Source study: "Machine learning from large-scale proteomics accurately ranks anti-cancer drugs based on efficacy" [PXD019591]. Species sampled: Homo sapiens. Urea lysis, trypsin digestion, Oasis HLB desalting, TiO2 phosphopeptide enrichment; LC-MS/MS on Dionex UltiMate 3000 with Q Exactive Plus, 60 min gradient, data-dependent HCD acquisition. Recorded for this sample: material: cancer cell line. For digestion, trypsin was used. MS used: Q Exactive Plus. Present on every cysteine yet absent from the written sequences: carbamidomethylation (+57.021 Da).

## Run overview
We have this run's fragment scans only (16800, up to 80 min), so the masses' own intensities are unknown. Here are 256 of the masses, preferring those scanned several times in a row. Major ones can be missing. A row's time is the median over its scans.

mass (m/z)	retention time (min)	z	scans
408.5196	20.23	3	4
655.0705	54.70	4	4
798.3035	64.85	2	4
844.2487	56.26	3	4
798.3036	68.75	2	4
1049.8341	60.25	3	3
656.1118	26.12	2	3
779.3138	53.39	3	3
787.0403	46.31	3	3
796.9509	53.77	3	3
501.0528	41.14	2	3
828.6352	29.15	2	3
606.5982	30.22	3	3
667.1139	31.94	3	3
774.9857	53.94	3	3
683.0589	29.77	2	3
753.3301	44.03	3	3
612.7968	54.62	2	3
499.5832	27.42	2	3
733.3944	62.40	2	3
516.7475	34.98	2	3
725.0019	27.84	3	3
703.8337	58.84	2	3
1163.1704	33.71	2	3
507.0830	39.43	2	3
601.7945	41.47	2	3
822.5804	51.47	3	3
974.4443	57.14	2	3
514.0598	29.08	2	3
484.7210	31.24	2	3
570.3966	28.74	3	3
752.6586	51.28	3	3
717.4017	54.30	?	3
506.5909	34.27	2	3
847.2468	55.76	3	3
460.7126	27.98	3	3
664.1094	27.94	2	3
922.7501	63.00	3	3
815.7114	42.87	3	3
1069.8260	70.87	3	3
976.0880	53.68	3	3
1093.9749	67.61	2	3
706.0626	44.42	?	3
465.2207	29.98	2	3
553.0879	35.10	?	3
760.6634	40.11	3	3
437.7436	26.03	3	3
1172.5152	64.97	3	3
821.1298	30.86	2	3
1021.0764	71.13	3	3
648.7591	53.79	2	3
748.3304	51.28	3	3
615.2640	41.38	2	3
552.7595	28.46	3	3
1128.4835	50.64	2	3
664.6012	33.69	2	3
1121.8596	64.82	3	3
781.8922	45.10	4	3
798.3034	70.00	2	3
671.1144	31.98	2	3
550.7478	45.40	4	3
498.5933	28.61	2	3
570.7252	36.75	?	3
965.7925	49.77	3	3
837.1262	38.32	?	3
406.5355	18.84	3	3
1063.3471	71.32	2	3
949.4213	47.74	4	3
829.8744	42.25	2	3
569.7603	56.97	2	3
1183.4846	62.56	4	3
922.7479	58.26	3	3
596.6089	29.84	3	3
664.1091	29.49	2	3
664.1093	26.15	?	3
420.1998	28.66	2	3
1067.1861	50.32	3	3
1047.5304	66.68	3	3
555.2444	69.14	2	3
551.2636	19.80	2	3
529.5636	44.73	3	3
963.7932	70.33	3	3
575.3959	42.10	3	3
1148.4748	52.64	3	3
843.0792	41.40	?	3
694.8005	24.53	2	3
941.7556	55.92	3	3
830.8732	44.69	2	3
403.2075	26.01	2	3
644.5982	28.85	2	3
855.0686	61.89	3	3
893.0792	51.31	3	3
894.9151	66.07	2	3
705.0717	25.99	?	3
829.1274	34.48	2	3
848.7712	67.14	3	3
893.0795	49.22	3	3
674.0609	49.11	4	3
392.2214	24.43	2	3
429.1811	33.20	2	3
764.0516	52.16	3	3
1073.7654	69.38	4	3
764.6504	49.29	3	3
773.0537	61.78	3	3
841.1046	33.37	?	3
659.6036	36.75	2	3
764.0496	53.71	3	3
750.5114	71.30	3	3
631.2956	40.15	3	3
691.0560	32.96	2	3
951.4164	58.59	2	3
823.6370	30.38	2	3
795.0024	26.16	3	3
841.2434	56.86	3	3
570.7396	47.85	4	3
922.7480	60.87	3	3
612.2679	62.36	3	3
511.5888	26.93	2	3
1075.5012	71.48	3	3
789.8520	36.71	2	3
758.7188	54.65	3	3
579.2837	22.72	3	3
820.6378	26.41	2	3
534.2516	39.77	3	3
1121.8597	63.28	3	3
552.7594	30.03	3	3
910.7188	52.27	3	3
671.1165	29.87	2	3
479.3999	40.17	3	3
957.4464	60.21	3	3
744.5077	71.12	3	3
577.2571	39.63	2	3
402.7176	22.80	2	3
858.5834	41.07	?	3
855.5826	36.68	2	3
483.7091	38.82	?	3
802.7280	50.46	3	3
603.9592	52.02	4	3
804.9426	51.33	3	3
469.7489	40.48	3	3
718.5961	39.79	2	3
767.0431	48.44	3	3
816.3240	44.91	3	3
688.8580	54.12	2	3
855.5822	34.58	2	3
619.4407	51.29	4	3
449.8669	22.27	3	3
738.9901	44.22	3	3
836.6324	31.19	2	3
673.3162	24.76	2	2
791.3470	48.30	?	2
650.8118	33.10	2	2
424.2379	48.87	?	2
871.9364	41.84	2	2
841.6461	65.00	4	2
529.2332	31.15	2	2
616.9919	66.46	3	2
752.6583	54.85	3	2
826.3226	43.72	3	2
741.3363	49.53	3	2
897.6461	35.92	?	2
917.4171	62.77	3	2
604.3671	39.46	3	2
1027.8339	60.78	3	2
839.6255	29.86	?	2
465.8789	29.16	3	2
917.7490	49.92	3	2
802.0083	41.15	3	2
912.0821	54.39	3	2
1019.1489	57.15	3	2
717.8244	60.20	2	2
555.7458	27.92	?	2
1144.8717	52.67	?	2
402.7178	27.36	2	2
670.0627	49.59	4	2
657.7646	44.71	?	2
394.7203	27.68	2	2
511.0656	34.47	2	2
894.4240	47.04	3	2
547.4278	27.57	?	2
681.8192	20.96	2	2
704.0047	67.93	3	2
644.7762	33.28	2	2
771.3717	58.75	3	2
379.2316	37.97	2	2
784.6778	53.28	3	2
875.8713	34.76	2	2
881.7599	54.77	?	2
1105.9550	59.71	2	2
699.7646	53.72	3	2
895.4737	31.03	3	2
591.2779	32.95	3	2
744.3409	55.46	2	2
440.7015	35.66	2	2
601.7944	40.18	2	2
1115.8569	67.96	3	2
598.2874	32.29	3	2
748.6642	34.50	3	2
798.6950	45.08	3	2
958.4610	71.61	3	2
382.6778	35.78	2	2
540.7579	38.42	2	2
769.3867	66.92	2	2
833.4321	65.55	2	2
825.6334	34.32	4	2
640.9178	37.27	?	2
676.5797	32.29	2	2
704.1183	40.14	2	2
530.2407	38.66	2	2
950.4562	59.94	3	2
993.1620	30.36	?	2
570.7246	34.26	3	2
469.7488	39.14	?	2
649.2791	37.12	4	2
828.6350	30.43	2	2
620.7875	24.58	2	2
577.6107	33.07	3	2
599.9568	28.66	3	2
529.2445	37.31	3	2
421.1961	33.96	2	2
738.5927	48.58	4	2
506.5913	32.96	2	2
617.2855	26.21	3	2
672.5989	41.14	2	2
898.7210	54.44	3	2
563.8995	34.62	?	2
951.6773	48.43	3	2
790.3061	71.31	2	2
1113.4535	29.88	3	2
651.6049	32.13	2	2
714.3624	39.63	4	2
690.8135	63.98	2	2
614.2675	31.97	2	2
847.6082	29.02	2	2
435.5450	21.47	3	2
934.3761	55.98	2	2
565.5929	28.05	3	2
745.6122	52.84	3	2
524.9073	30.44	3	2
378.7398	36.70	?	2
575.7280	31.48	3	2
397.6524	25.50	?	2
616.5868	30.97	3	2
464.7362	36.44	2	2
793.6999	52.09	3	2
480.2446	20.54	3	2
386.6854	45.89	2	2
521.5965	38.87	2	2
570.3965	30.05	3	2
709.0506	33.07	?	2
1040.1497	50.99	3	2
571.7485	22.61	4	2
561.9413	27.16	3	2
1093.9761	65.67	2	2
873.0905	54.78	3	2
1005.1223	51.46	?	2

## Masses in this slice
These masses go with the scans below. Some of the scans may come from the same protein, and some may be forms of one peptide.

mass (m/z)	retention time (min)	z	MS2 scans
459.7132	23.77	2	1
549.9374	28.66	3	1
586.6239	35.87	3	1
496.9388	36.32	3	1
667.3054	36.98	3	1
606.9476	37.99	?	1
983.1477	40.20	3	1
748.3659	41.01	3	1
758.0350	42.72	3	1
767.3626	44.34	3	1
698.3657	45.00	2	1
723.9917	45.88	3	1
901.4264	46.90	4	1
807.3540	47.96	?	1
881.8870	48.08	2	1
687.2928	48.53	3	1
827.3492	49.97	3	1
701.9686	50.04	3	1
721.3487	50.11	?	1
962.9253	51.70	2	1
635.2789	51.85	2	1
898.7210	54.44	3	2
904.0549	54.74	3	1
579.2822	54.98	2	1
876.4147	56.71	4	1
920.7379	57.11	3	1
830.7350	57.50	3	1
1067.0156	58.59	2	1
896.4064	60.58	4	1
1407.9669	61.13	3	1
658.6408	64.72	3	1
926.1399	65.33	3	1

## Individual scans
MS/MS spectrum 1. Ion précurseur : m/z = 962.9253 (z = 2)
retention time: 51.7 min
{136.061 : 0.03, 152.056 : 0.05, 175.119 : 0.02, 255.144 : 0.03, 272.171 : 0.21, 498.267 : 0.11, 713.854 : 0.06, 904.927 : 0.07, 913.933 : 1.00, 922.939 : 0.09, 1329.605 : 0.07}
Rank 1: (ac)-AATDLERFS(ph)NAEPEPR, strong, 85%
From: Septin-8 (SEPTIN8, Q92599)
Ion assignments: {"175.119": "y1", "255.144": "y2-17", "272.171": "y2", "498.267": "y4", "713.854": "y12-98^2", "913.933": "parent-98^2", "1329.605": "b12-98"}

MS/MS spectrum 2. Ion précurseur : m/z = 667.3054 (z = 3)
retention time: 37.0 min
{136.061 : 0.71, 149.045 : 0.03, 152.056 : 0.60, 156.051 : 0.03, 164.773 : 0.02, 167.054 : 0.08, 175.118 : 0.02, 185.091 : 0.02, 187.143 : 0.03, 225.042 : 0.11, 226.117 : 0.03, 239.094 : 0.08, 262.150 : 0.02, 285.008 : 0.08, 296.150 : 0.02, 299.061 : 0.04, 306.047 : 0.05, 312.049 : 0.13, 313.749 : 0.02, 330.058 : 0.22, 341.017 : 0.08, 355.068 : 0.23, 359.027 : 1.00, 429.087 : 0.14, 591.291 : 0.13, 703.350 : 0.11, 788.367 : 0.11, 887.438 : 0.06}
Rank 1: GPHSPQVPSQVQS(ph)PMTSR, strong, 90%
From: Signal-induced proliferation-associated 1-like protein 1 (SIPA1L1, O43166)
Ion assignments: {"175.118": "y1", "262.150": "y2", "296.150": "y5^2", "591.291": "y5", "703.350": "b7", "788.367": "y7-98", "887.438": "b9"}

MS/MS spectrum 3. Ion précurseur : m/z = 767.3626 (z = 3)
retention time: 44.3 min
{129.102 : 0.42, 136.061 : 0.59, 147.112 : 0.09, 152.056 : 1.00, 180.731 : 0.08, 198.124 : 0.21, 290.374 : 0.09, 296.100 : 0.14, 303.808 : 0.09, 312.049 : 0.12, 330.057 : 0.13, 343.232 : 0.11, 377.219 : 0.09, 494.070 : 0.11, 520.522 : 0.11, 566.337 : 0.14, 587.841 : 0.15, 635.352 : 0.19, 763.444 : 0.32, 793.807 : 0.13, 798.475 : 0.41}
Rank 1: KS(ph)PSGPVKS(ph)PPLS(ph)PVGTTPVK, strong, 85%
From: Ashwin (C2orf49, Q9BVC5)
Ion assignments: {"129.102": "y1-18", "147.112": "y1", "198.124": "b2-98", "296.100": "b2", "343.232": "y3", "587.841": "y12-98^2", "635.352": "b7-98", "763.444": "b8-98", "798.475": "y8"}

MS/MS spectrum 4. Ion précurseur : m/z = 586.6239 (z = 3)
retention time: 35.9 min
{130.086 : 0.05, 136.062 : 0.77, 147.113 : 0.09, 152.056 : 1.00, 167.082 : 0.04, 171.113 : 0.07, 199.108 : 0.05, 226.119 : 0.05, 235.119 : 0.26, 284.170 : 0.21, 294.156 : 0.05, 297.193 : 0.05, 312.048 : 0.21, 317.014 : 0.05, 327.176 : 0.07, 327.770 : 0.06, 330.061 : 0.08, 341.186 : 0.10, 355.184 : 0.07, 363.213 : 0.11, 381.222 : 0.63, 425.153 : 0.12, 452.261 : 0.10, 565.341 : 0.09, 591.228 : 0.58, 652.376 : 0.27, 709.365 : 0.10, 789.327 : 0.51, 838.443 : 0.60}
Rank 1: TRS(ph)PSPTLGESLAPHK, strong, 85%; T(ph)RSPSPTLGESLAPHK, very weak, 10%; TRSPS(ph)PTLGESLAPHK, very weak, 5%
Localization is not certain.
From: Pleckstrin homology-like domain family B member 1 (PHLDB1, Q86UU1)
Ion assignments for the first candidate: {"130.086": "y1-17", "147.113": "y1", "171.113": "int. LG", "199.108": "int. PT", "235.119": "int. PH", "284.170": "y2", "327.176": "b3-98", "355.184": "b7-98^2", "363.213": "y3-18", "381.222": "y3", "425.153": "b3", "452.261": "y4", "565.341": "y5", "591.228": "b5-18", "652.376": "y6", "709.365": "b7-98", "789.327": "b7-18", "838.443": "y8"}

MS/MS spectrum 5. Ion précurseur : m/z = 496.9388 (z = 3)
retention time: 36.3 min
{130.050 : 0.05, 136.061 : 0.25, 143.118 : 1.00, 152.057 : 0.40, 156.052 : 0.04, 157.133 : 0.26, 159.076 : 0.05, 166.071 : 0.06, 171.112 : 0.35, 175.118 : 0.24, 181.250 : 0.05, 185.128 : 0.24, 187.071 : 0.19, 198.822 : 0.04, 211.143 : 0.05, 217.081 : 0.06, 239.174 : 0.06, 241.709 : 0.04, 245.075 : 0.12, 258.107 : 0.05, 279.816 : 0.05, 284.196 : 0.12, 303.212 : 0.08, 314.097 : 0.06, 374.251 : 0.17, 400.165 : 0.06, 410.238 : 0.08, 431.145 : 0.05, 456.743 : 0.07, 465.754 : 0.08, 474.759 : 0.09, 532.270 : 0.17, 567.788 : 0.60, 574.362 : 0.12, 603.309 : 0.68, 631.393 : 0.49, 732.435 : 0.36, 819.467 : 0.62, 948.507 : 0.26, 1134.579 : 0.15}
Rank 1: GILAADESTGSIAKR, very strong, 99%
From: Fructose-bisphosphate aldolase A (ALDOA, P04075)
Ion assignments: {"143.118": "a2", "157.133": "int. LA-28", "159.076": "int. TG", "171.112": "b2", "175.118": "y1", "185.128": "int. LA", "187.071": "int. AD", "217.081": "int. ES", "245.075": "int. DE", "258.107": "int. AAD", "284.196": "b3", "303.212": "y2", "374.251": "y3", "410.238": "y8^2", "465.754": "y9-18^2", "474.759": "y9^2", "532.270": "y10^2", "567.788": "y11^2", "574.362": "y5", "603.309": "y12^2", "631.393": "y6", "732.435": "y7", "819.467": "y8", "948.507": "y9", "1134.579": "y11"}

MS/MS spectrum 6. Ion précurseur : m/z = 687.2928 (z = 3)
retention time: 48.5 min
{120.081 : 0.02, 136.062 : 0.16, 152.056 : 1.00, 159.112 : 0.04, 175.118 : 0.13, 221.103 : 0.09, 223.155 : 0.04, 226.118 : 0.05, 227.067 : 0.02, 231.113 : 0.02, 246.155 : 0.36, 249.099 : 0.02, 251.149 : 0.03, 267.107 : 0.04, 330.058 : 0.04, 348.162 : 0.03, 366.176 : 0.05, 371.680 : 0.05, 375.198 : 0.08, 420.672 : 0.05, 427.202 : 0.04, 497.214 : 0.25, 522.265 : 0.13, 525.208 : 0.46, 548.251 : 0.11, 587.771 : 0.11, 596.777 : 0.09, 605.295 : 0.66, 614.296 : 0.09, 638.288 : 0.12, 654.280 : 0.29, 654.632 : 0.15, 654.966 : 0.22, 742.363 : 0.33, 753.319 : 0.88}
Rank 1: (pyro)-QFEHLDPQNQHT(ph)FEAR, very strong, 99%
From: Nucleobindin-1 (NUCB1, Q02818)
Ion assignments: {"120.081": "F immonium", "175.118": "y1", "223.155": "int. HL-28", "226.118": "int. PQ", "231.113": "a2", "246.155": "y2", "249.099": "int. EH-18", "251.149": "int. HL", "267.107": "int. EH", "366.176": "int. HLD", "371.680": "y6-98^2", "375.198": "y3", "420.672": "y6^2", "497.214": "a4", "522.265": "y4", "525.208": "b4", "638.288": "b5", "654.280": "y10^2", "654.632": "parent-98^3", "654.966": "parent-98^3 isotope", "742.363": "y6-98", "753.319": "b6"}

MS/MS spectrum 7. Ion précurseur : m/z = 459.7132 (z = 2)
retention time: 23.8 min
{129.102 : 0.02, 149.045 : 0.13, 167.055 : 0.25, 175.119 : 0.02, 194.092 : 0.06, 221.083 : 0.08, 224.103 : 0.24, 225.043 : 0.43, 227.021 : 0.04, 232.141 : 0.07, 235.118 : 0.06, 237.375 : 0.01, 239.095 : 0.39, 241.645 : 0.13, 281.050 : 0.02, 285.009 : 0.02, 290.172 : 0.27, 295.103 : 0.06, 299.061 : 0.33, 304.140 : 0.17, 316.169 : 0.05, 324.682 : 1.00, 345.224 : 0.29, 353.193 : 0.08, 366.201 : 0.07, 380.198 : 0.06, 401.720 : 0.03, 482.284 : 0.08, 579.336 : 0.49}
Rank 1: ATS(ph)PHLGR, very strong, 98%
From: Ras and Rab interactor 1 (RIN1, Q13671)
Ion assignments: {"175.119": "y1", "232.141": "y2", "235.118": "int. PH", "241.645": "y4^2", "290.172": "y5^2", "324.682": "y6-98^2", "345.224": "y3", "482.284": "y4", "579.336": "y5"}

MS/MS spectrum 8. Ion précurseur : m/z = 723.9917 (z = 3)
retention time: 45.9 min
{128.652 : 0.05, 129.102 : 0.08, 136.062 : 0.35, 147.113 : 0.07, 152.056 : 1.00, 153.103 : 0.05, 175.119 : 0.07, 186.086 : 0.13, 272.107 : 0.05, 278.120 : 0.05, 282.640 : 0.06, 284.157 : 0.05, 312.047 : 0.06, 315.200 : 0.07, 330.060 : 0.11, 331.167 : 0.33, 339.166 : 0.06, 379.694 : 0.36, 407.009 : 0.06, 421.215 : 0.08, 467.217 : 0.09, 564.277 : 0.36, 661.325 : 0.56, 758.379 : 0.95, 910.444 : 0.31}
Rank 1: LSMSQGAVANANST(ph)PPPYER, weak, 45%; LSMSQGAVANANS(ph)TPPPYER, very weak, 30%; LSMS(ph)QGAVANANSTPPPYER, very weak, 5%; LS(ph)MSQGAVANANSTPPPYER, very weak, 5%
Localization is not certain.
From: RNA-binding protein 14 (RBM14, Q96PK6)
Ion assignments for the first candidate: {"175.119": "y1", "186.086": "int. QG", "282.640": "y4^2", "331.167": "y5^2", "379.694": "y6^2", "421.215": "y7-98^2", "467.217": "y3", "564.277": "y4", "661.325": "y5", "758.379": "y6"}

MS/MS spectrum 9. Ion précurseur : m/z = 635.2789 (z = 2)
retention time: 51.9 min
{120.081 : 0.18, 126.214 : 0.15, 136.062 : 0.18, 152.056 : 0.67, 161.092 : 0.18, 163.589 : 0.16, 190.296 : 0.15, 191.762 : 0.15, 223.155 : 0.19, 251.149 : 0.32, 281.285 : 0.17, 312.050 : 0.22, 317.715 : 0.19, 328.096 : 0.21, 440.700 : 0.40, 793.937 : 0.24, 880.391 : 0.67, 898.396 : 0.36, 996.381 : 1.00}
Rank 1: HLFSS(ph)TENLAA, very weak, 30%; HLFS(ph)STENLAA, very weak, 30%; HLFSST(ph)ENLAA, very weak, 20%
Localization is not certain.
From: Rab11 family-interacting protein 1 (RAB11FIP1, Q6WKZ4), if the peptide is right
Ion assignments for the first candidate: {"120.081": "F immonium", "161.092": "y2", "223.155": "a2", "251.149": "b2", "898.396": "b8-98", "996.381": "b8"}

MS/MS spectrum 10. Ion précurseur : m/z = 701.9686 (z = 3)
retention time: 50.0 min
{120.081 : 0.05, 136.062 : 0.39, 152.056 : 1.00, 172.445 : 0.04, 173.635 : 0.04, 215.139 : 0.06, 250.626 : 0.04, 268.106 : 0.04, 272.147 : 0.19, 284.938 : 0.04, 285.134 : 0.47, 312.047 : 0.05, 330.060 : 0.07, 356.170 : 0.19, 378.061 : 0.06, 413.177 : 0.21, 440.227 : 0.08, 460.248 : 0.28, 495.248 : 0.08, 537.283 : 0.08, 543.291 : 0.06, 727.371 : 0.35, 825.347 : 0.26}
Rank 1: FHALSSPQS(ph)PFPST(ph)PTSR, weak, 45%; FHALSS(ph)PQSPFPST(ph)PTSR, very weak, 35%; FHALS(ph)SPQSPFPST(ph)PTSR, very weak, 5%
Localization is not certain.
From: Signal-induced proliferation-associated 1-like protein 1 (SIPA1L1, O43166)
Ion assignments for the first candidate: {"120.081": "F immonium", "272.147": "y5-98^2", "285.134": "b2", "356.170": "b3", "413.177": "y7^2", "460.248": "y4", "543.291": "y5-98", "727.371": "y7-98", "825.347": "y7"}

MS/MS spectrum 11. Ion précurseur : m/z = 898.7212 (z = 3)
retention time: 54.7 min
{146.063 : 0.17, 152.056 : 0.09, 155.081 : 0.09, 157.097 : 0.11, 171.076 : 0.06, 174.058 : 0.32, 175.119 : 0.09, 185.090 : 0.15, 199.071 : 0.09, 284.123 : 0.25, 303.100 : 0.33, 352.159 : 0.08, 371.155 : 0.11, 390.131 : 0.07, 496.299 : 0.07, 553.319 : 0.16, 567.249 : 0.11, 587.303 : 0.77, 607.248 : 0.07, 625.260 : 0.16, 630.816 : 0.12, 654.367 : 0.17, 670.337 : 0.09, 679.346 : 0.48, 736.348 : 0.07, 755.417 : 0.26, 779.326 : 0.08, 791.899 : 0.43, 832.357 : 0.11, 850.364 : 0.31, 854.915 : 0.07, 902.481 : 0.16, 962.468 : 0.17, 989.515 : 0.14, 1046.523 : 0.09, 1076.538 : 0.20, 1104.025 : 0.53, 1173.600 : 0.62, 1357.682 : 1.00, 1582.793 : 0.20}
Rank 1: (ac)-MESPGESGAGS(ph)PGAPSPSSFTTGHLAR, strong, 95%; (ac)-MESPGES(ph)GAGSPGAPSPSSFTTGHLAR, very weak, 5%
Localization is not certain.
From: Ras and Rab interactor 1 (RIN1, Q13671)
Ion assignments for the first candidate: {"146.063": "a1", "155.081": "int. PG", "157.097": "int. SP-28", "174.058": "b1", "175.119": "y1", "185.090": "int. SP", "284.123": "int. PGE", "303.100": "b2", "371.155": "int. ESPG", "390.131": "b3", "496.299": "y4", "553.319": "y5", "587.303": "y11^2", "630.816": "y12^2", "654.367": "y6", "670.337": "y13-18^2", "679.346": "y13^2", "755.417": "y7", "791.899": "y16^2", "854.915": "y18-98^2", "902.481": "y8", "962.468": "y21-98^2", "989.515": "y9", "1076.538": "y10", "1104.025": "y24-98^2", "1173.600": "y11", "1357.682": "y13", "1582.793": "y16"}

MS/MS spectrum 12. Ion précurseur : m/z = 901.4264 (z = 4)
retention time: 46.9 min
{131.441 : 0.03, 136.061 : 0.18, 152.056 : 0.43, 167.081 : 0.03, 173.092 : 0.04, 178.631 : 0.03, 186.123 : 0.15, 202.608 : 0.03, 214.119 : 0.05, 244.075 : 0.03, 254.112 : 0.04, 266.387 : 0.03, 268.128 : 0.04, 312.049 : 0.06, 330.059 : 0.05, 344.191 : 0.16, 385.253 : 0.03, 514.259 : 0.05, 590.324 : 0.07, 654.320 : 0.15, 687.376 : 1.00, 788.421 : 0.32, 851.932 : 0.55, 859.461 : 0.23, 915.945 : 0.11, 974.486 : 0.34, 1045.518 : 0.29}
Rank 1: NVLS(ph)DSRPAMAPGSSHLGAPASTTTAADATPSGSLAR, very weak, 25%; NVLSDS(ph)RPAMAPGSSHLGAPASTTTAADATPSGSLAR, very weak, 20%; NVLSDSRPAMAPGSS(ph)HLGAPASTTTAADATPSGSLAR, very weak, 20%; NVLSDSRPAMAPGS(ph)SHLGAPASTTTAADATPSGSLAR, very weak, 20%
Localization is not certain.
From: Coronin-1B (CORO1B, Q9BR76)
Ion assignments for the first candidate: {"173.092": "int. TA", "186.123": "a2", "214.119": "b2", "344.191": "y7^2", "514.259": "y11-18^2", "590.324": "y6", "687.376": "y7", "788.421": "y8", "859.461": "y9", "915.945": "b19-98^2", "974.486": "y10", "1045.518": "y11"}

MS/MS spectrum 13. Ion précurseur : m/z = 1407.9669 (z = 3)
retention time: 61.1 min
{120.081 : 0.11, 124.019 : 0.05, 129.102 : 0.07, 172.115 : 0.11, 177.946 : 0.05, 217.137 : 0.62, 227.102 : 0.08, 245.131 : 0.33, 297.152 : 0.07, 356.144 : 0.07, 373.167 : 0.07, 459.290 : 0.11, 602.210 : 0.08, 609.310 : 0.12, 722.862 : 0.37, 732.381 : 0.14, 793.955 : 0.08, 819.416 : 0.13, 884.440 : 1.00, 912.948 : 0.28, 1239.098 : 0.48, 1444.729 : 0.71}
Rank 1: MLFS(ph)PEEMDLSQEQPLDAQQGPPEPAQESLSGSESKPK, weak, 45%; MLFSPEEMDLS(ph)QEQPLDAQQGPPEPAQESLSGSESKPK, very weak, 15%
Localization is not certain.
From: Prolyl 3-hydroxylase 1 (P3H1, Q32P28), if the peptide is right
Ion assignments for the first candidate: {"120.081": "F immonium", "129.102": "y1-18", "217.137": "a2", "227.102": "int. PE", "245.131": "b2", "297.152": "int. PAQ", "356.144": "int. PEE", "459.290": "y4", "602.210": "int. PEEMD", "722.862": "y14^2", "732.381": "y7", "819.416": "y8", "884.440": "y17^2", "912.948": "y18^2", "1239.098": "y24^2", "1444.729": "y14"}

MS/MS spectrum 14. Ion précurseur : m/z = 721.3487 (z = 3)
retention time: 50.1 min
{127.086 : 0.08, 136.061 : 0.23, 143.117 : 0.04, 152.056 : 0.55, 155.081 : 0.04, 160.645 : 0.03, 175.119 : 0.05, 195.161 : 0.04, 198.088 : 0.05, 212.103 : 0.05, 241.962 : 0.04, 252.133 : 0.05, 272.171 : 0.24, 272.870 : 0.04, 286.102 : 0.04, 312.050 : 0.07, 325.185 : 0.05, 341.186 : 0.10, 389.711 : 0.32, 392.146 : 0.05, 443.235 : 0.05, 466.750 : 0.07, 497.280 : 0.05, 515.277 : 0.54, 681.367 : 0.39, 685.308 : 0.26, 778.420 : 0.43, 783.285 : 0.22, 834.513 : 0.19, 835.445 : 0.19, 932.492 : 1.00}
Rank 1: LPNLSS(ph)PSAEGPPGPPSGPAPR, weak, 60%; LPNLS(ph)SPSAEGPPGPPSGPAPR, very weak, 20%; LPNLSSPS(ph)AEGPPGPPSGPAPR, very weak, 10%
Localization is not certain.
From: Target of Myb1 membrane trafficking protein (TOM1, O60784)
Ion assignments for the first candidate: {"127.086": "int. GP-28", "155.081": "int. GP", "175.119": "y1", "212.103": "int. PN", "252.133": "int. GPP", "272.171": "y2", "325.185": "b3", "341.186": "y7^2", "389.711": "y8^2", "466.750": "y10^2", "497.280": "y5", "515.277": "y11^2", "681.367": "y7", "778.420": "y8", "835.445": "y9", "932.492": "y10"}

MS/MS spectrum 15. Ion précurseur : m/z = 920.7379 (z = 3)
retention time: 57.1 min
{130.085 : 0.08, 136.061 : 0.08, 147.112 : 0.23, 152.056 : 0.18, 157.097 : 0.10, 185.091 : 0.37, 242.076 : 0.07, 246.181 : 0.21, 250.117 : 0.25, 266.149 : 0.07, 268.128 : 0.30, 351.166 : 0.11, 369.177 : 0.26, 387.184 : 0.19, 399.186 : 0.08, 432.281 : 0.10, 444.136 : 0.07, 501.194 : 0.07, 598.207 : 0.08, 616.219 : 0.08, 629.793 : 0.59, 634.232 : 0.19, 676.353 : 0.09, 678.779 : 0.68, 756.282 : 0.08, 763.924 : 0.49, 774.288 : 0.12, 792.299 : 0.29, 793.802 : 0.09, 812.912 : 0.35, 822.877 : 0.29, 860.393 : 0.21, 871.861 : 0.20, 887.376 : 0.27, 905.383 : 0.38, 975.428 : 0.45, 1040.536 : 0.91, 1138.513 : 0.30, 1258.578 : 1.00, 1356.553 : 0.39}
Rank 1: DSGSDTASAIIPSTTPSVDS(ph)DDESVVK, strong, 90%
From: Rab11 family-interacting protein 1 (RAB11FIP1, Q6WKZ4)
Ion assignments: {"130.085": "y1-17", "147.112": "y1", "157.097": "int. PS-28", "185.091": "int. PS", "242.076": "b3-18", "246.181": "y2", "387.184": "y7-18^2", "399.186": "int. PSVD", "432.281": "y4", "444.136": "b5-18", "616.219": "b7-18", "629.793": "y12-98^2", "634.232": "b7", "676.353": "y6", "678.779": "y12^2", "774.288": "b9-18", "792.299": "b9", "822.877": "y16-98^2", "860.393": "y8-98", "871.861": "y16^2", "887.376": "b10-18", "905.383": "b10", "975.428": "y9-98", "1258.578": "y12-98", "1356.553": "y12"}

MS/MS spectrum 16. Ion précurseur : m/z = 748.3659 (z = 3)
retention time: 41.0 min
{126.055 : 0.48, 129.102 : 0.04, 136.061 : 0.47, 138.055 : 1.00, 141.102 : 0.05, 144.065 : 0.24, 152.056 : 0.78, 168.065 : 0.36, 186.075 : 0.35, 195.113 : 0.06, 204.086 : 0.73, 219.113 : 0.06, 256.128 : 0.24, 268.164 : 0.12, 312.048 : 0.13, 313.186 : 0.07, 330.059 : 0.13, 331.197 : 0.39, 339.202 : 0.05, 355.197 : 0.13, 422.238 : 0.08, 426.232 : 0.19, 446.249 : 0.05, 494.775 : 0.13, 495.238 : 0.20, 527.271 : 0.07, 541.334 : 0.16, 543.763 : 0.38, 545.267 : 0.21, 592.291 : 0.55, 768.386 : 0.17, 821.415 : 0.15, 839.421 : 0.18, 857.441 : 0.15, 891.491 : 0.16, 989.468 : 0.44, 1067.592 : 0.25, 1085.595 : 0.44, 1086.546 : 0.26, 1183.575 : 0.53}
Rank 1: not identified

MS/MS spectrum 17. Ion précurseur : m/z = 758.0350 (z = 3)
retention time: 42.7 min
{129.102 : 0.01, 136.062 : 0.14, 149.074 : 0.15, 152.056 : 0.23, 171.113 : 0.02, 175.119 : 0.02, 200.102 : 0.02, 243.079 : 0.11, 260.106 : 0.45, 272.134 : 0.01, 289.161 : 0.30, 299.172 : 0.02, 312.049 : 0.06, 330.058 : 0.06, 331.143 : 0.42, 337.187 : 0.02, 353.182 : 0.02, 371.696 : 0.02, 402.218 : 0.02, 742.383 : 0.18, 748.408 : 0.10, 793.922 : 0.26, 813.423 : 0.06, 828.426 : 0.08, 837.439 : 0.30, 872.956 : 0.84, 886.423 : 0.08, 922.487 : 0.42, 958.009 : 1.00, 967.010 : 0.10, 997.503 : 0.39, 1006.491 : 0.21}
Rank 1: MQAVASPVRPAS(ph)PSAPLQDNR, very strong, 99%
From: Filamin A-interacting protein 1-like (FILIP1L, Q4L180)
Ion assignments: {"171.113": "int. AV", "175.119": "y1", "200.102": "int. QA", "243.079": "b2-17", "260.106": "b2", "272.134": "y2-17", "289.161": "y2", "299.172": "int. QAV", "331.143": "b3", "353.182": "int. PSAP", "371.696": "y6^2", "742.383": "y6", "793.922": "y15-98^2", "813.423": "y7", "837.439": "y16-98^2", "872.956": "y17-98^2", "886.423": "y16^2", "922.487": "b9-18", "958.009": "y19-98^2", "997.503": "y9"}

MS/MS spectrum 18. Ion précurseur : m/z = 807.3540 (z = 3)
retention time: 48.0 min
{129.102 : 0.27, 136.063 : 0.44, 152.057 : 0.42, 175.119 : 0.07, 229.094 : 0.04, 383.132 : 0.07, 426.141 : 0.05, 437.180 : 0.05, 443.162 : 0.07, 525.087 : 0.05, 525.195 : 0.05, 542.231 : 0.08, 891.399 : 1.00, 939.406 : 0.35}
Rank 1: unidentified

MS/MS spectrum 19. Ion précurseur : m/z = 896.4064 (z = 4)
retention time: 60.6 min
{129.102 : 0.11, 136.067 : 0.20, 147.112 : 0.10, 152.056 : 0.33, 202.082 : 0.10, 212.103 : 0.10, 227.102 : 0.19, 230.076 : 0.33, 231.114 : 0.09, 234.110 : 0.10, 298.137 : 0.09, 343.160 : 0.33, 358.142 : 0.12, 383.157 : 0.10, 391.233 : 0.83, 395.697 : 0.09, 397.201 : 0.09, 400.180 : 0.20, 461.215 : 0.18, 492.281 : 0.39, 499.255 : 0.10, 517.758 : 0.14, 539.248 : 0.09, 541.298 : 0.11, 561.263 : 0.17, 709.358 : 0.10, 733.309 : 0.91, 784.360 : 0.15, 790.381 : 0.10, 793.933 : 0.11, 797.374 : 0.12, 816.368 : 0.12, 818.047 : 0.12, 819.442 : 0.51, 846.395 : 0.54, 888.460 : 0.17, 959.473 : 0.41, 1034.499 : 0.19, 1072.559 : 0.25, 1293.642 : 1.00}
Rank 1: MPEANQLHLPNLNSQVDS(ph)PSSEKS(ph)PVMTPFK, weak, 60%; MPEANQLHLPNLNS(ph)QVDSPSSEKS(ph)PVMTPFK, very weak, 10%; MPEANQLHLPNLNSQVDSPS(ph)SEKS(ph)PVMTPFK, very weak, 5%; MPEANQLHLPNLNSQVDSPSS(ph)EKS(ph)PVMTPFK, very weak, 5%
Localization is not certain.
From: a variant or close relative of LIM and calponin homology domains-containing protein 1 (LIMCH1, Q9UPQ0)
Ion assignments for the first candidate: {"129.102": "y1-18", "147.112": "y1", "298.137": "int. PEA", "343.160": "int. QVD", "358.142": "b3", "391.233": "y3", "461.215": "b8^2", "492.281": "y4", "517.758": "b9^2", "784.360": "b7", "819.442": "y7", "888.460": "y8-98", "1034.499": "b9"}

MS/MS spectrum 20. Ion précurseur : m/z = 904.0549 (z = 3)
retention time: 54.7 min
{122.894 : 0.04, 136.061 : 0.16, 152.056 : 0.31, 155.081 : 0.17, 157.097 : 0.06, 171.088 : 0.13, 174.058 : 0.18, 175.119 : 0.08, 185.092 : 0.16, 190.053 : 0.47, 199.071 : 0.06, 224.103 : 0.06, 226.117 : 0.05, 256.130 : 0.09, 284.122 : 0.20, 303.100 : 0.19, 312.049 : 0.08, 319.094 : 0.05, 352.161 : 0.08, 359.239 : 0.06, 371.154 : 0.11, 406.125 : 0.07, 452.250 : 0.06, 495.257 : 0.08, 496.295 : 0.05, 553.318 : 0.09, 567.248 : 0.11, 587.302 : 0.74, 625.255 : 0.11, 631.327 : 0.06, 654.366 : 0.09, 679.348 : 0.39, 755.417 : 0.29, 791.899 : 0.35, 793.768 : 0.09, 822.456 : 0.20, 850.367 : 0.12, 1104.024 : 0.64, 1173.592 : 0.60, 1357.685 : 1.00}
Relative to scan 11, this peptide measures about 16.00 Da heavier. Shared peaks include scan 11's y5, y6, y7, y11, y11^2, y13, y13^2 and y16^2. Shifted by that mass: scan 11's b1 to 190.053, b2 to 319.094, b3 to 406.125.
Rank 1: (ac)-M(ox)ESPGESGAGS(ph)PGAPSPSSFTTGHLAR, strong, 85%; (ac)-M(ox)ESPGES(ph)GAGSPGAPSPSSFTTGHLAR, very weak, 15%
Localization is not certain.
From: Ras and Rab interactor 1 (RIN1, Q13671)
Ion assignments for the first candidate: {"155.081": "int. PG", "157.097": "int. SP-28", "175.119": "y1", "185.092": "int. SP", "190.053": "b1", "226.117": "int. PGA", "256.130": "int. APS", "284.122": "int. PGE", "319.094": "b2", "359.239": "y3", "371.154": "int. ESPG", "406.125": "b3", "495.257": "y9^2", "496.295": "y4", "553.318": "y5", "587.302": "y11^2", "654.366": "y6", "679.348": "y13^2", "755.417": "y7", "791.899": "y16^2", "1104.024": "y24-98^2", "1173.592": "y11", "1357.685": "y13"}

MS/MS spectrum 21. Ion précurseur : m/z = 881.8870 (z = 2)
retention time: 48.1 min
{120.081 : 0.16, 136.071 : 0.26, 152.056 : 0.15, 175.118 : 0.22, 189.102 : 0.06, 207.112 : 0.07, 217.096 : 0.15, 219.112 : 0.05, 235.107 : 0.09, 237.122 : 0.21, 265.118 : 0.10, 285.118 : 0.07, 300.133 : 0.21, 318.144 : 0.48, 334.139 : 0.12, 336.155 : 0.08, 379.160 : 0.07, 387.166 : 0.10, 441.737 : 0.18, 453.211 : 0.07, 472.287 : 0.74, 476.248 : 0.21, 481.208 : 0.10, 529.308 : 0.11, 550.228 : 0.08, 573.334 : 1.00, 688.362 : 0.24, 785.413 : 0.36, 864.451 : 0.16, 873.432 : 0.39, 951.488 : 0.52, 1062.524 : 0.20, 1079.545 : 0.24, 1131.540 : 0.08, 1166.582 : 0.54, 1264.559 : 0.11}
Rank 1: FSTYSQS(ph)PPDTPSLR, very strong, 99%
From: Rho family-interacting cell polarization regulator 1 (RIPOR1, Q6ZS17)
Ion assignments: {"120.081": "F immonium", "175.118": "y1", "207.112": "a2", "217.096": "b2-18", "235.107": "b2", "237.122": "int. TY-28", "265.118": "int. TY", "318.144": "b3-18", "336.155": "b3", "379.160": "int. YSQ", "441.737": "y8^2", "472.287": "y4", "476.248": "y9-98^2", "481.208": "b4-18", "573.334": "y5", "688.362": "y6", "785.413": "y7", "864.451": "y8-18", "951.488": "y9-98", "1079.545": "y10-98", "1166.582": "y11-98", "1264.559": "y11"}

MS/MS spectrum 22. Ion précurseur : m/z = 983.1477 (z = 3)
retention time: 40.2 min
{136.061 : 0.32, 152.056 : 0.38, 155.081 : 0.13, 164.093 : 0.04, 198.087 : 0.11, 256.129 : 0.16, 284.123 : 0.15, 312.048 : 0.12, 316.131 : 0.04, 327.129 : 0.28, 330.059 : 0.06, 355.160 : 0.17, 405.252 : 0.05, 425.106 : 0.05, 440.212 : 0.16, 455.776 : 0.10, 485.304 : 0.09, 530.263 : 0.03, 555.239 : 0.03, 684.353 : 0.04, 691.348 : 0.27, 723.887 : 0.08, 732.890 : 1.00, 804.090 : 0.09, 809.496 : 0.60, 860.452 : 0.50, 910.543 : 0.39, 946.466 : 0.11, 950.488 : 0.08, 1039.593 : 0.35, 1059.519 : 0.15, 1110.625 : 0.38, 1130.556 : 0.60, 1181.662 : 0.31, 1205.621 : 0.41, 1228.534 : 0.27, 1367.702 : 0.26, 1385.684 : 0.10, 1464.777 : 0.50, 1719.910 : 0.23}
Rank 1: S(ph)AGELPAAHTAAAPGTPGEAAETPARPGLAK, strong, 90%
From: SH2B adapter protein 3 (SH2B3, Q9UQQ2)
Ion assignments: {"155.081": "int. PG", "198.087": "b3-98", "256.129": "int. PGT", "284.123": "int. PGE", "327.129": "b4-98", "355.160": "int. PGEA", "405.252": "y8^2", "425.106": "b4", "440.212": "b5-98", "455.776": "y9^2", "485.304": "y5", "530.263": "b12-98^2", "555.239": "int. PGEAAE", "723.887": "y15-18^2", "732.890": "y15^2", "809.496": "y8", "860.452": "y18^2", "910.543": "y9", "950.488": "parent-98^3", "1039.593": "y10", "1059.519": "b12-98", "1110.625": "y11", "1130.556": "b13-98", "1181.662": "y12", "1205.621": "y26^2", "1228.534": "b13", "1385.684": "b16-98", "1464.777": "y15", "1719.910": "y18"}

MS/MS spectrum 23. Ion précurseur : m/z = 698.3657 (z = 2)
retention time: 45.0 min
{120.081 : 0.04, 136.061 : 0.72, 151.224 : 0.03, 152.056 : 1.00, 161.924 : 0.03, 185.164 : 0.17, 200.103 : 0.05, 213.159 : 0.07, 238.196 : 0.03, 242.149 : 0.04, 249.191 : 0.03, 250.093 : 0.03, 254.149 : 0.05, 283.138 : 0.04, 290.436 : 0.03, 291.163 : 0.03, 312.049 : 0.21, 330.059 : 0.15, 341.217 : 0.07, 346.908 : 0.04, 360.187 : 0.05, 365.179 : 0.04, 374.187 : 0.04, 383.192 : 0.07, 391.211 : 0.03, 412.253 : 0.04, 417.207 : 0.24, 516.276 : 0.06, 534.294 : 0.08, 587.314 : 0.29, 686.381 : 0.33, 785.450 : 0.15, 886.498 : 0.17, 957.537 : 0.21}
Rank 1: VLQATVVAVGS(ph)GSK, moderate, 80%; VLQATVVAVGSGS(ph)K, very weak, 15%
Localization is not certain.
From: 10 kDa heat shock protein, mitochondrial (HSPE1, P61604)
Ion assignments for the first candidate: {"185.164": "a2", "200.103": "int. QA", "213.159": "b2", "242.149": "int. LQ", "291.163": "y3", "341.217": "b3", "360.187": "y4-98", "412.253": "b4", "417.207": "y5-98", "516.276": "y6-98", "587.314": "y7-98", "686.381": "y8-98", "785.450": "y9-98", "886.498": "y10-98", "957.537": "y11-98"}

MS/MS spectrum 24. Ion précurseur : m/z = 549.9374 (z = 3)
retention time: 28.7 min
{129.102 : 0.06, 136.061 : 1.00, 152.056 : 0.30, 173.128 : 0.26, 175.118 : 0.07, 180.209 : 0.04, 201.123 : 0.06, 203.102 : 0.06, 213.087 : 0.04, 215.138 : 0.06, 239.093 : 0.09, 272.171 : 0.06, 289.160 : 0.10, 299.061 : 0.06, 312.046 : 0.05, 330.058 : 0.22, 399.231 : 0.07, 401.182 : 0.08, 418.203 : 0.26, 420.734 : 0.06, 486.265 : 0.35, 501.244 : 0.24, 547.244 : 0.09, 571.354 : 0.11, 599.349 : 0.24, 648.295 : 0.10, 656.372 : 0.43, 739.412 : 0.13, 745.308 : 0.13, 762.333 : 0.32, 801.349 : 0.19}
Rank 1: RLQ(deam)SIGTENTEENR, strong, 95%
From: Fructose-bisphosphate aldolase A (ALDOA, P04075)
Ion assignments: {"173.128": "int. SI-28", "175.118": "y1", "201.123": "int. SI", "289.160": "y2", "399.231": "b3", "418.203": "y3", "486.265": "b4", "547.244": "y4", "571.354": "a5", "599.349": "b5", "648.295": "y5", "656.372": "b6", "739.412": "b7-18", "745.308": "y6-17", "762.333": "y6"}

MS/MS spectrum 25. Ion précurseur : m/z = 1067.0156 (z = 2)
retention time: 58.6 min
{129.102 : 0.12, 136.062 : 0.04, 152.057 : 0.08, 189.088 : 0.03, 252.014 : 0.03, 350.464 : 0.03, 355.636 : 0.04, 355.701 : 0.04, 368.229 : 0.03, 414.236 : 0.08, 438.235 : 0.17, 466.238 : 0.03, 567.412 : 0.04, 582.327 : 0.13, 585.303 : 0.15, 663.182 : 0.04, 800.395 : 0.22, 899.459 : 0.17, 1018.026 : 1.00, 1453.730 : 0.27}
Rank 1: KLGDVS(ph)PTQIDVSQFGSFK, strong, 90%
From: Microtubule-associated protein 1B (MAP1B, P46821)
Ion assignments: {"129.102": "y1-18", "414.236": "b4", "438.235": "y4", "582.327": "b6-98", "585.303": "y5", "800.395": "y7", "899.459": "y8", "1018.026": "parent-98^2", "1453.730": "y13"}

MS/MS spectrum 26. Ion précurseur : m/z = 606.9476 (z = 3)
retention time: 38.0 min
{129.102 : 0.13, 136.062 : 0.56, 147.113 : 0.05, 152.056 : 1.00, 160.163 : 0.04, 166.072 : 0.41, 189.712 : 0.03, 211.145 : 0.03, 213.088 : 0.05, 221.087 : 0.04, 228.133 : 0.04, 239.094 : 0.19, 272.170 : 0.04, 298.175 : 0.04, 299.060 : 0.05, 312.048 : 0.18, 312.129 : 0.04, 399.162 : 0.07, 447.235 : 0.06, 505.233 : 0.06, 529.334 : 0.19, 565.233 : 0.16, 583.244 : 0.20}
Rank 1: SHSSPSLNPDTS(ph)PITAK, moderate, 75%; SHSSPSLNPDT(ph)SPITAK, very weak, 15%
Localization is not certain.
From: PH and SEC7 domain-containing protein 3 (PSD3, Q9NYI0)
Ion assignments for the first candidate: {"129.102": "y1-18", "147.113": "y1", "298.175": "int. PSL", "312.129": "b3", "399.162": "b4", "505.233": "y9^2", "529.334": "y5", "565.233": "b6-18", "583.244": "b6"}

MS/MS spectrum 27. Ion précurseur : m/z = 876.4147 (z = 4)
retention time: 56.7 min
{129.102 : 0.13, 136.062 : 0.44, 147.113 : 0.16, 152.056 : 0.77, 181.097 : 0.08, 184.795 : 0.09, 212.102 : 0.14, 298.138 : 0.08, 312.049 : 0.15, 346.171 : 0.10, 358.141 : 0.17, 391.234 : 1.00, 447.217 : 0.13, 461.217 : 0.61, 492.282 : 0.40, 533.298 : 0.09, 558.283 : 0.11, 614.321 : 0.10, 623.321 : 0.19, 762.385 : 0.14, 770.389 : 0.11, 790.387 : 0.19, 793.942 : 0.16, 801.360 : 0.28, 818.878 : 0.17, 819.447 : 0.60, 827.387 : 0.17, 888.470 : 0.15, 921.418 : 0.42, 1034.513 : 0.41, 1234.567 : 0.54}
Rank 1: MPEANQLHLPNLNSQVDSPSSEKS(ph)PVMTPFK, moderate, 70%; MPEANQLHLPNLNSQVDS(ph)PSSEKSPVMTPFK, very weak, 10%
Localization is not certain.
From: a variant or close relative of LIM and calponin homology domains-containing protein 1 (LIMCH1, Q9UPQ0)
Ion assignments for the first candidate: {"129.102": "y1-18", "147.113": "y1", "212.102": "int. PN", "298.138": "int. PEA", "358.141": "b3", "391.234": "y3", "461.217": "b8^2", "492.282": "y4", "623.321": "y5", "801.360": "y14^2", "819.447": "y7", "888.470": "y8-98", "921.418": "b8", "1034.513": "b9"}

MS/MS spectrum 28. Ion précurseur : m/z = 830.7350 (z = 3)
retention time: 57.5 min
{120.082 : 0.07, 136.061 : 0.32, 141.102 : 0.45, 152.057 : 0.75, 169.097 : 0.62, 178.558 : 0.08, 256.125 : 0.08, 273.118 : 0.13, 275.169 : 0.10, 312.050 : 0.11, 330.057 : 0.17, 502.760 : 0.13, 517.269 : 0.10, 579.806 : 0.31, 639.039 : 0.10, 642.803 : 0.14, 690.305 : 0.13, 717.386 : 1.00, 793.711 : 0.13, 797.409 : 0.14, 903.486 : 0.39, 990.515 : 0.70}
Rank 1: APPPLSFSSS(ph)PPSPASSVSLNQGAK, weak, 45%; APPPLSFSSSPPS(ph)PASSVSLNQGAK, very weak, 30%; APPPLSFSS(ph)SPPSPASSVSLNQGAK, very weak, 5%
Localization is not certain.
From: Sickle tail protein homolog (KIAA1217, Q5T5P2)
Ion assignments for the first candidate: {"120.082": "F immonium", "141.102": "a2", "169.097": "b2", "275.169": "y3", "517.269": "y5", "579.806": "y12^2", "717.386": "y7", "797.409": "b8", "903.486": "y9", "990.515": "y10"}

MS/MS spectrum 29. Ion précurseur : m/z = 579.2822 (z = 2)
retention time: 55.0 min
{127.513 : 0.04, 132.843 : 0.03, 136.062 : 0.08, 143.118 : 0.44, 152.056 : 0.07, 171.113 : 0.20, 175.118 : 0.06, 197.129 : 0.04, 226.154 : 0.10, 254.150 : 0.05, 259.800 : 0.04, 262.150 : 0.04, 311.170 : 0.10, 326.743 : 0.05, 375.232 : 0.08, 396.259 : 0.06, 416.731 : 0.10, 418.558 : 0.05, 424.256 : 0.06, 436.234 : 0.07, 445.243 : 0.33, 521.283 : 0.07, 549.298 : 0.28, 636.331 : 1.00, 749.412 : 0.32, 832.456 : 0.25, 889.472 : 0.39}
Rank 1: GLGT(ph)LSSSLSR, very strong, 99%
From: Myotubularin-related protein 5 (SBF1, O95248)
Ion assignments: {"143.118": "a2", "171.113": "b2", "175.118": "y1", "262.150": "y2", "311.170": "b4-98", "375.232": "y3", "416.731": "y8-98^2", "424.256": "b5-98", "445.243": "y4-17", "549.298": "y5", "636.331": "y6", "749.412": "y7", "832.456": "y8-98", "889.472": "y9-98"}

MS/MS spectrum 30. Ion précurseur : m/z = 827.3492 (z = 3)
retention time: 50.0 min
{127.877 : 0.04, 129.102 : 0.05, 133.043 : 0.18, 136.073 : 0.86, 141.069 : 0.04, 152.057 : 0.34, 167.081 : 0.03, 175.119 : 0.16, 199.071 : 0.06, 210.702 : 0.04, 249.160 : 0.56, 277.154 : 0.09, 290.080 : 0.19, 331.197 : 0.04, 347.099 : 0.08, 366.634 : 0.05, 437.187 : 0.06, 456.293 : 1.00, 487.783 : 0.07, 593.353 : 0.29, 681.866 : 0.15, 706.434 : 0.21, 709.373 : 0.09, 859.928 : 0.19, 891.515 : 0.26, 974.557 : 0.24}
Rank 1: YLCEGTES(ph)PYQT(ph)GQLHPAIR, moderate, 75%; YLCEGT(ph)ESPYQT(ph)GQLHPAIR, very weak, 15%
Localization is not certain.
From: Receptor-type tyrosine-protein phosphatase kappa (PTPRK, Q15262)
Ion assignments for the first candidate: {"133.043": "C(cam) immonium", "136.073": "Y immonium", "175.119": "y1", "249.160": "a2", "277.154": "b2", "290.080": "int. CE", "347.099": "int. CEG", "437.187": "b3", "456.293": "y4", "487.783": "y9-98^2", "593.353": "y5", "681.866": "y12-98^2", "706.434": "y6", "891.515": "y8", "974.557": "y9-98"}

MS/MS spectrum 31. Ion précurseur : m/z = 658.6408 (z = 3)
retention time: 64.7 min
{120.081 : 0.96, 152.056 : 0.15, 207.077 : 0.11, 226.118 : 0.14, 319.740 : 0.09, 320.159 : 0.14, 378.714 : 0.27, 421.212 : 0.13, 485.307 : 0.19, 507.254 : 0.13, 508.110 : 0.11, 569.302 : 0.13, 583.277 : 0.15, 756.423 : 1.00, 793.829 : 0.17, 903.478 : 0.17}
Rank 1: CS(ph)PTVAFVEFPSSPQLK, weak, 50%; CSPT(ph)VAFVEFPSSPQLK, very weak, 10%
Localization is not certain.
From: LIM and calponin homology domains-containing protein 1 (LIMCH1, Q9UPQ0), if the peptide is right
Ion assignments for the first candidate: {"120.081": "F immonium", "226.118": "int. PQ", "378.714": "y7^2", "485.307": "y4", "756.423": "y7", "903.478": "y8"}

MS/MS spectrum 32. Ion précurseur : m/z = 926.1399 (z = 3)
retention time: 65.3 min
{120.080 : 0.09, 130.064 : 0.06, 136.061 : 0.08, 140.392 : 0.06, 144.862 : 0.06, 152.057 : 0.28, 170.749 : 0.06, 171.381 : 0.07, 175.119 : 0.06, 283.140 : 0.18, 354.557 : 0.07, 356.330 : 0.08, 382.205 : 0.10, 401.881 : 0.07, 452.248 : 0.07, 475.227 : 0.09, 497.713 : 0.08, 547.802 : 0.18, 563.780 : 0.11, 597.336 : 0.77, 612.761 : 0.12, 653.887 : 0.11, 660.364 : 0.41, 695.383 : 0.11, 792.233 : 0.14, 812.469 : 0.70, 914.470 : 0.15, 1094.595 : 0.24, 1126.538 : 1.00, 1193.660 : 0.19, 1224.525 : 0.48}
Rank 1: LFTHTIVPGQVLFVPDANS(ph)PSSTLR, strong, 90%
From: Nuclear receptor coactivator 7 (NCOA7, Q8NI08)
Ion assignments: {"120.080": "F immonium", "175.119": "y1", "283.140": "int. PGQ", "382.205": "int. VPGQ", "497.713": "y9-18^2", "547.802": "b10^2", "563.780": "y11-98^2", "597.336": "b11^2", "612.761": "y11^2", "653.887": "b12^2", "660.364": "y6", "695.383": "b6-18", "812.469": "b7", "914.470": "y9-98", "1094.595": "b10", "1126.538": "y11-98", "1193.660": "b11", "1224.525": "y11"}

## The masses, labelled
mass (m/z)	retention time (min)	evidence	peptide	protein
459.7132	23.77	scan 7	ATS(ph)PHLGR	RIN1
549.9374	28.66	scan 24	RLQ(deam)SIGTENTEENR	ALDOA
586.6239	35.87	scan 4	TRS(ph)PSPTLGESLAPHK (site uncertain)	PHLDB1
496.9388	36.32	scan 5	GILAADESTGSIAKR	ALDOA
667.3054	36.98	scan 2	GPHSPQVPSQVQS(ph)PMTSR	SIPA1L1
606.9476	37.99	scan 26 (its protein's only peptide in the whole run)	SHSSPSLNPDTS(ph)PITAK (site uncertain)	PSD3 (rests on one peptide)
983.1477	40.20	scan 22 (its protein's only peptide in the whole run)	S(ph)AGELPAAHTAAAPGTPGEAAETPARPGLAK	SH2B3 (rests on one peptide)
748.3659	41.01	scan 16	not assigned	-
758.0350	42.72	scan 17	MQAVASPVRPAS(ph)PSAPLQDNR	FILIP1L
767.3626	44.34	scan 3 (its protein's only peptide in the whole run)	KS(ph)PSGPVKS(ph)PPLS(ph)PVGTTPVK	C2orf49 (rests on one peptide)
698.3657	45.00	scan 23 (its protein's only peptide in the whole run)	VLQATVVAVGS(ph)GSK (site uncertain)	HSPE1 (rests on one peptide)
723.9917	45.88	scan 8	LSMSQGAVANANST(ph)PPPYER (site uncertain)	RBM14
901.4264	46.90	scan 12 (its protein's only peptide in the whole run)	NVLS(ph)DSRPAMAPGSSHLGAPASTTTAADATPSGSLAR (site uncertain)	CORO1B (rests on one peptide)
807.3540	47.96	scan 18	not assigned	-
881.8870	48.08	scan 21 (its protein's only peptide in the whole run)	FSTYSQS(ph)PPDTPSLR	RIPOR1 (rests on one peptide)
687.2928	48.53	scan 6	(pyro)-QFEHLDPQNQHT(ph)FEAR	NUCB1
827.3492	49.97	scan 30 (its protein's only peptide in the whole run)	YLCEGTES(ph)PYQT(ph)GQLHPAIR (site uncertain)	PTPRK (rests on one peptide)
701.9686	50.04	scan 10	FHALSSPQS(ph)PFPST(ph)PTSR (site uncertain)	SIPA1L1
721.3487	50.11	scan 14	LPNLSS(ph)PSAEGPPGPPSGPAPR (site uncertain)	TOM1
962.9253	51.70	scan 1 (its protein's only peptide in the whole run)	(ac)-AATDLERFS(ph)NAEPEPR	SEPTIN8 (rests on one peptide)
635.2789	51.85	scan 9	HLFSS(ph)TENLAA (only a guess)	RAB11FIP1, if the peptide is right
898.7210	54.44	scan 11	(ac)-MESPGESGAGS(ph)PGAPSPSSFTTGHLAR (site uncertain)	RIN1
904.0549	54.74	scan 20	(ac)-M(ox)ESPGESGAGS(ph)PGAPSPSSFTTGHLAR (site uncertain)	RIN1
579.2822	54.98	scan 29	GLGT(ph)LSSSLSR	SBF1
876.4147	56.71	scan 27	MPEANQLHLPNLNSQVDSPSSEKS(ph)PVMTPFK (site uncertain)	a variant or close relative of LIMCH1
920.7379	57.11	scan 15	DSGSDTASAIIPSTTPSVDS(ph)DDESVVK	RAB11FIP1
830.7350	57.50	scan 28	APPPLSFSSS(ph)PPSPASSVSLNQGAK (site uncertain)	KIAA1217
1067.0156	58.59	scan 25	KLGDVS(ph)PTQIDVSQFGSFK	MAP1B
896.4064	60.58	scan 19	MPEANQLHLPNLNSQVDS(ph)PSSEKS(ph)PVMTPFK (site uncertain)	a variant or close relative of LIMCH1
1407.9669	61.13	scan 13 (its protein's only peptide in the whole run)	MLFS(ph)PEEMDLSQEQPLDAQQGPPEPAQESLSGSESKPK (only a guess)	P3H1, if the peptide is right (rests on one peptide)
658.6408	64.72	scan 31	CS(ph)PTVAFVEFPSSPQLK (uncertain)	LIMCH1, if the peptide is right
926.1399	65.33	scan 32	LFTHTIVPGQVLFVPDANS(ph)PSSTLR	NCOA7

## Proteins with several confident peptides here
- Scans 2 and 10: 2 peptides of Signal-induced proliferation-associated 1-like protein 1 (SIPA1L1, O43166). These scans cover residues 1075-1092 and 1560-1577 of its 1804 residues.
- Scans 5 and 24: 2 peptides of Fructose-bisphosphate aldolase A (ALDOA, P04075). These scans cover residues 29-56 of its 364 residues.
- Scans 7, 11 and 20: 2 peptides of Ras and Rab interactor 1 (RIN1, Q13671). These scans cover residues 1-27 and 335-342 of its 783 residues.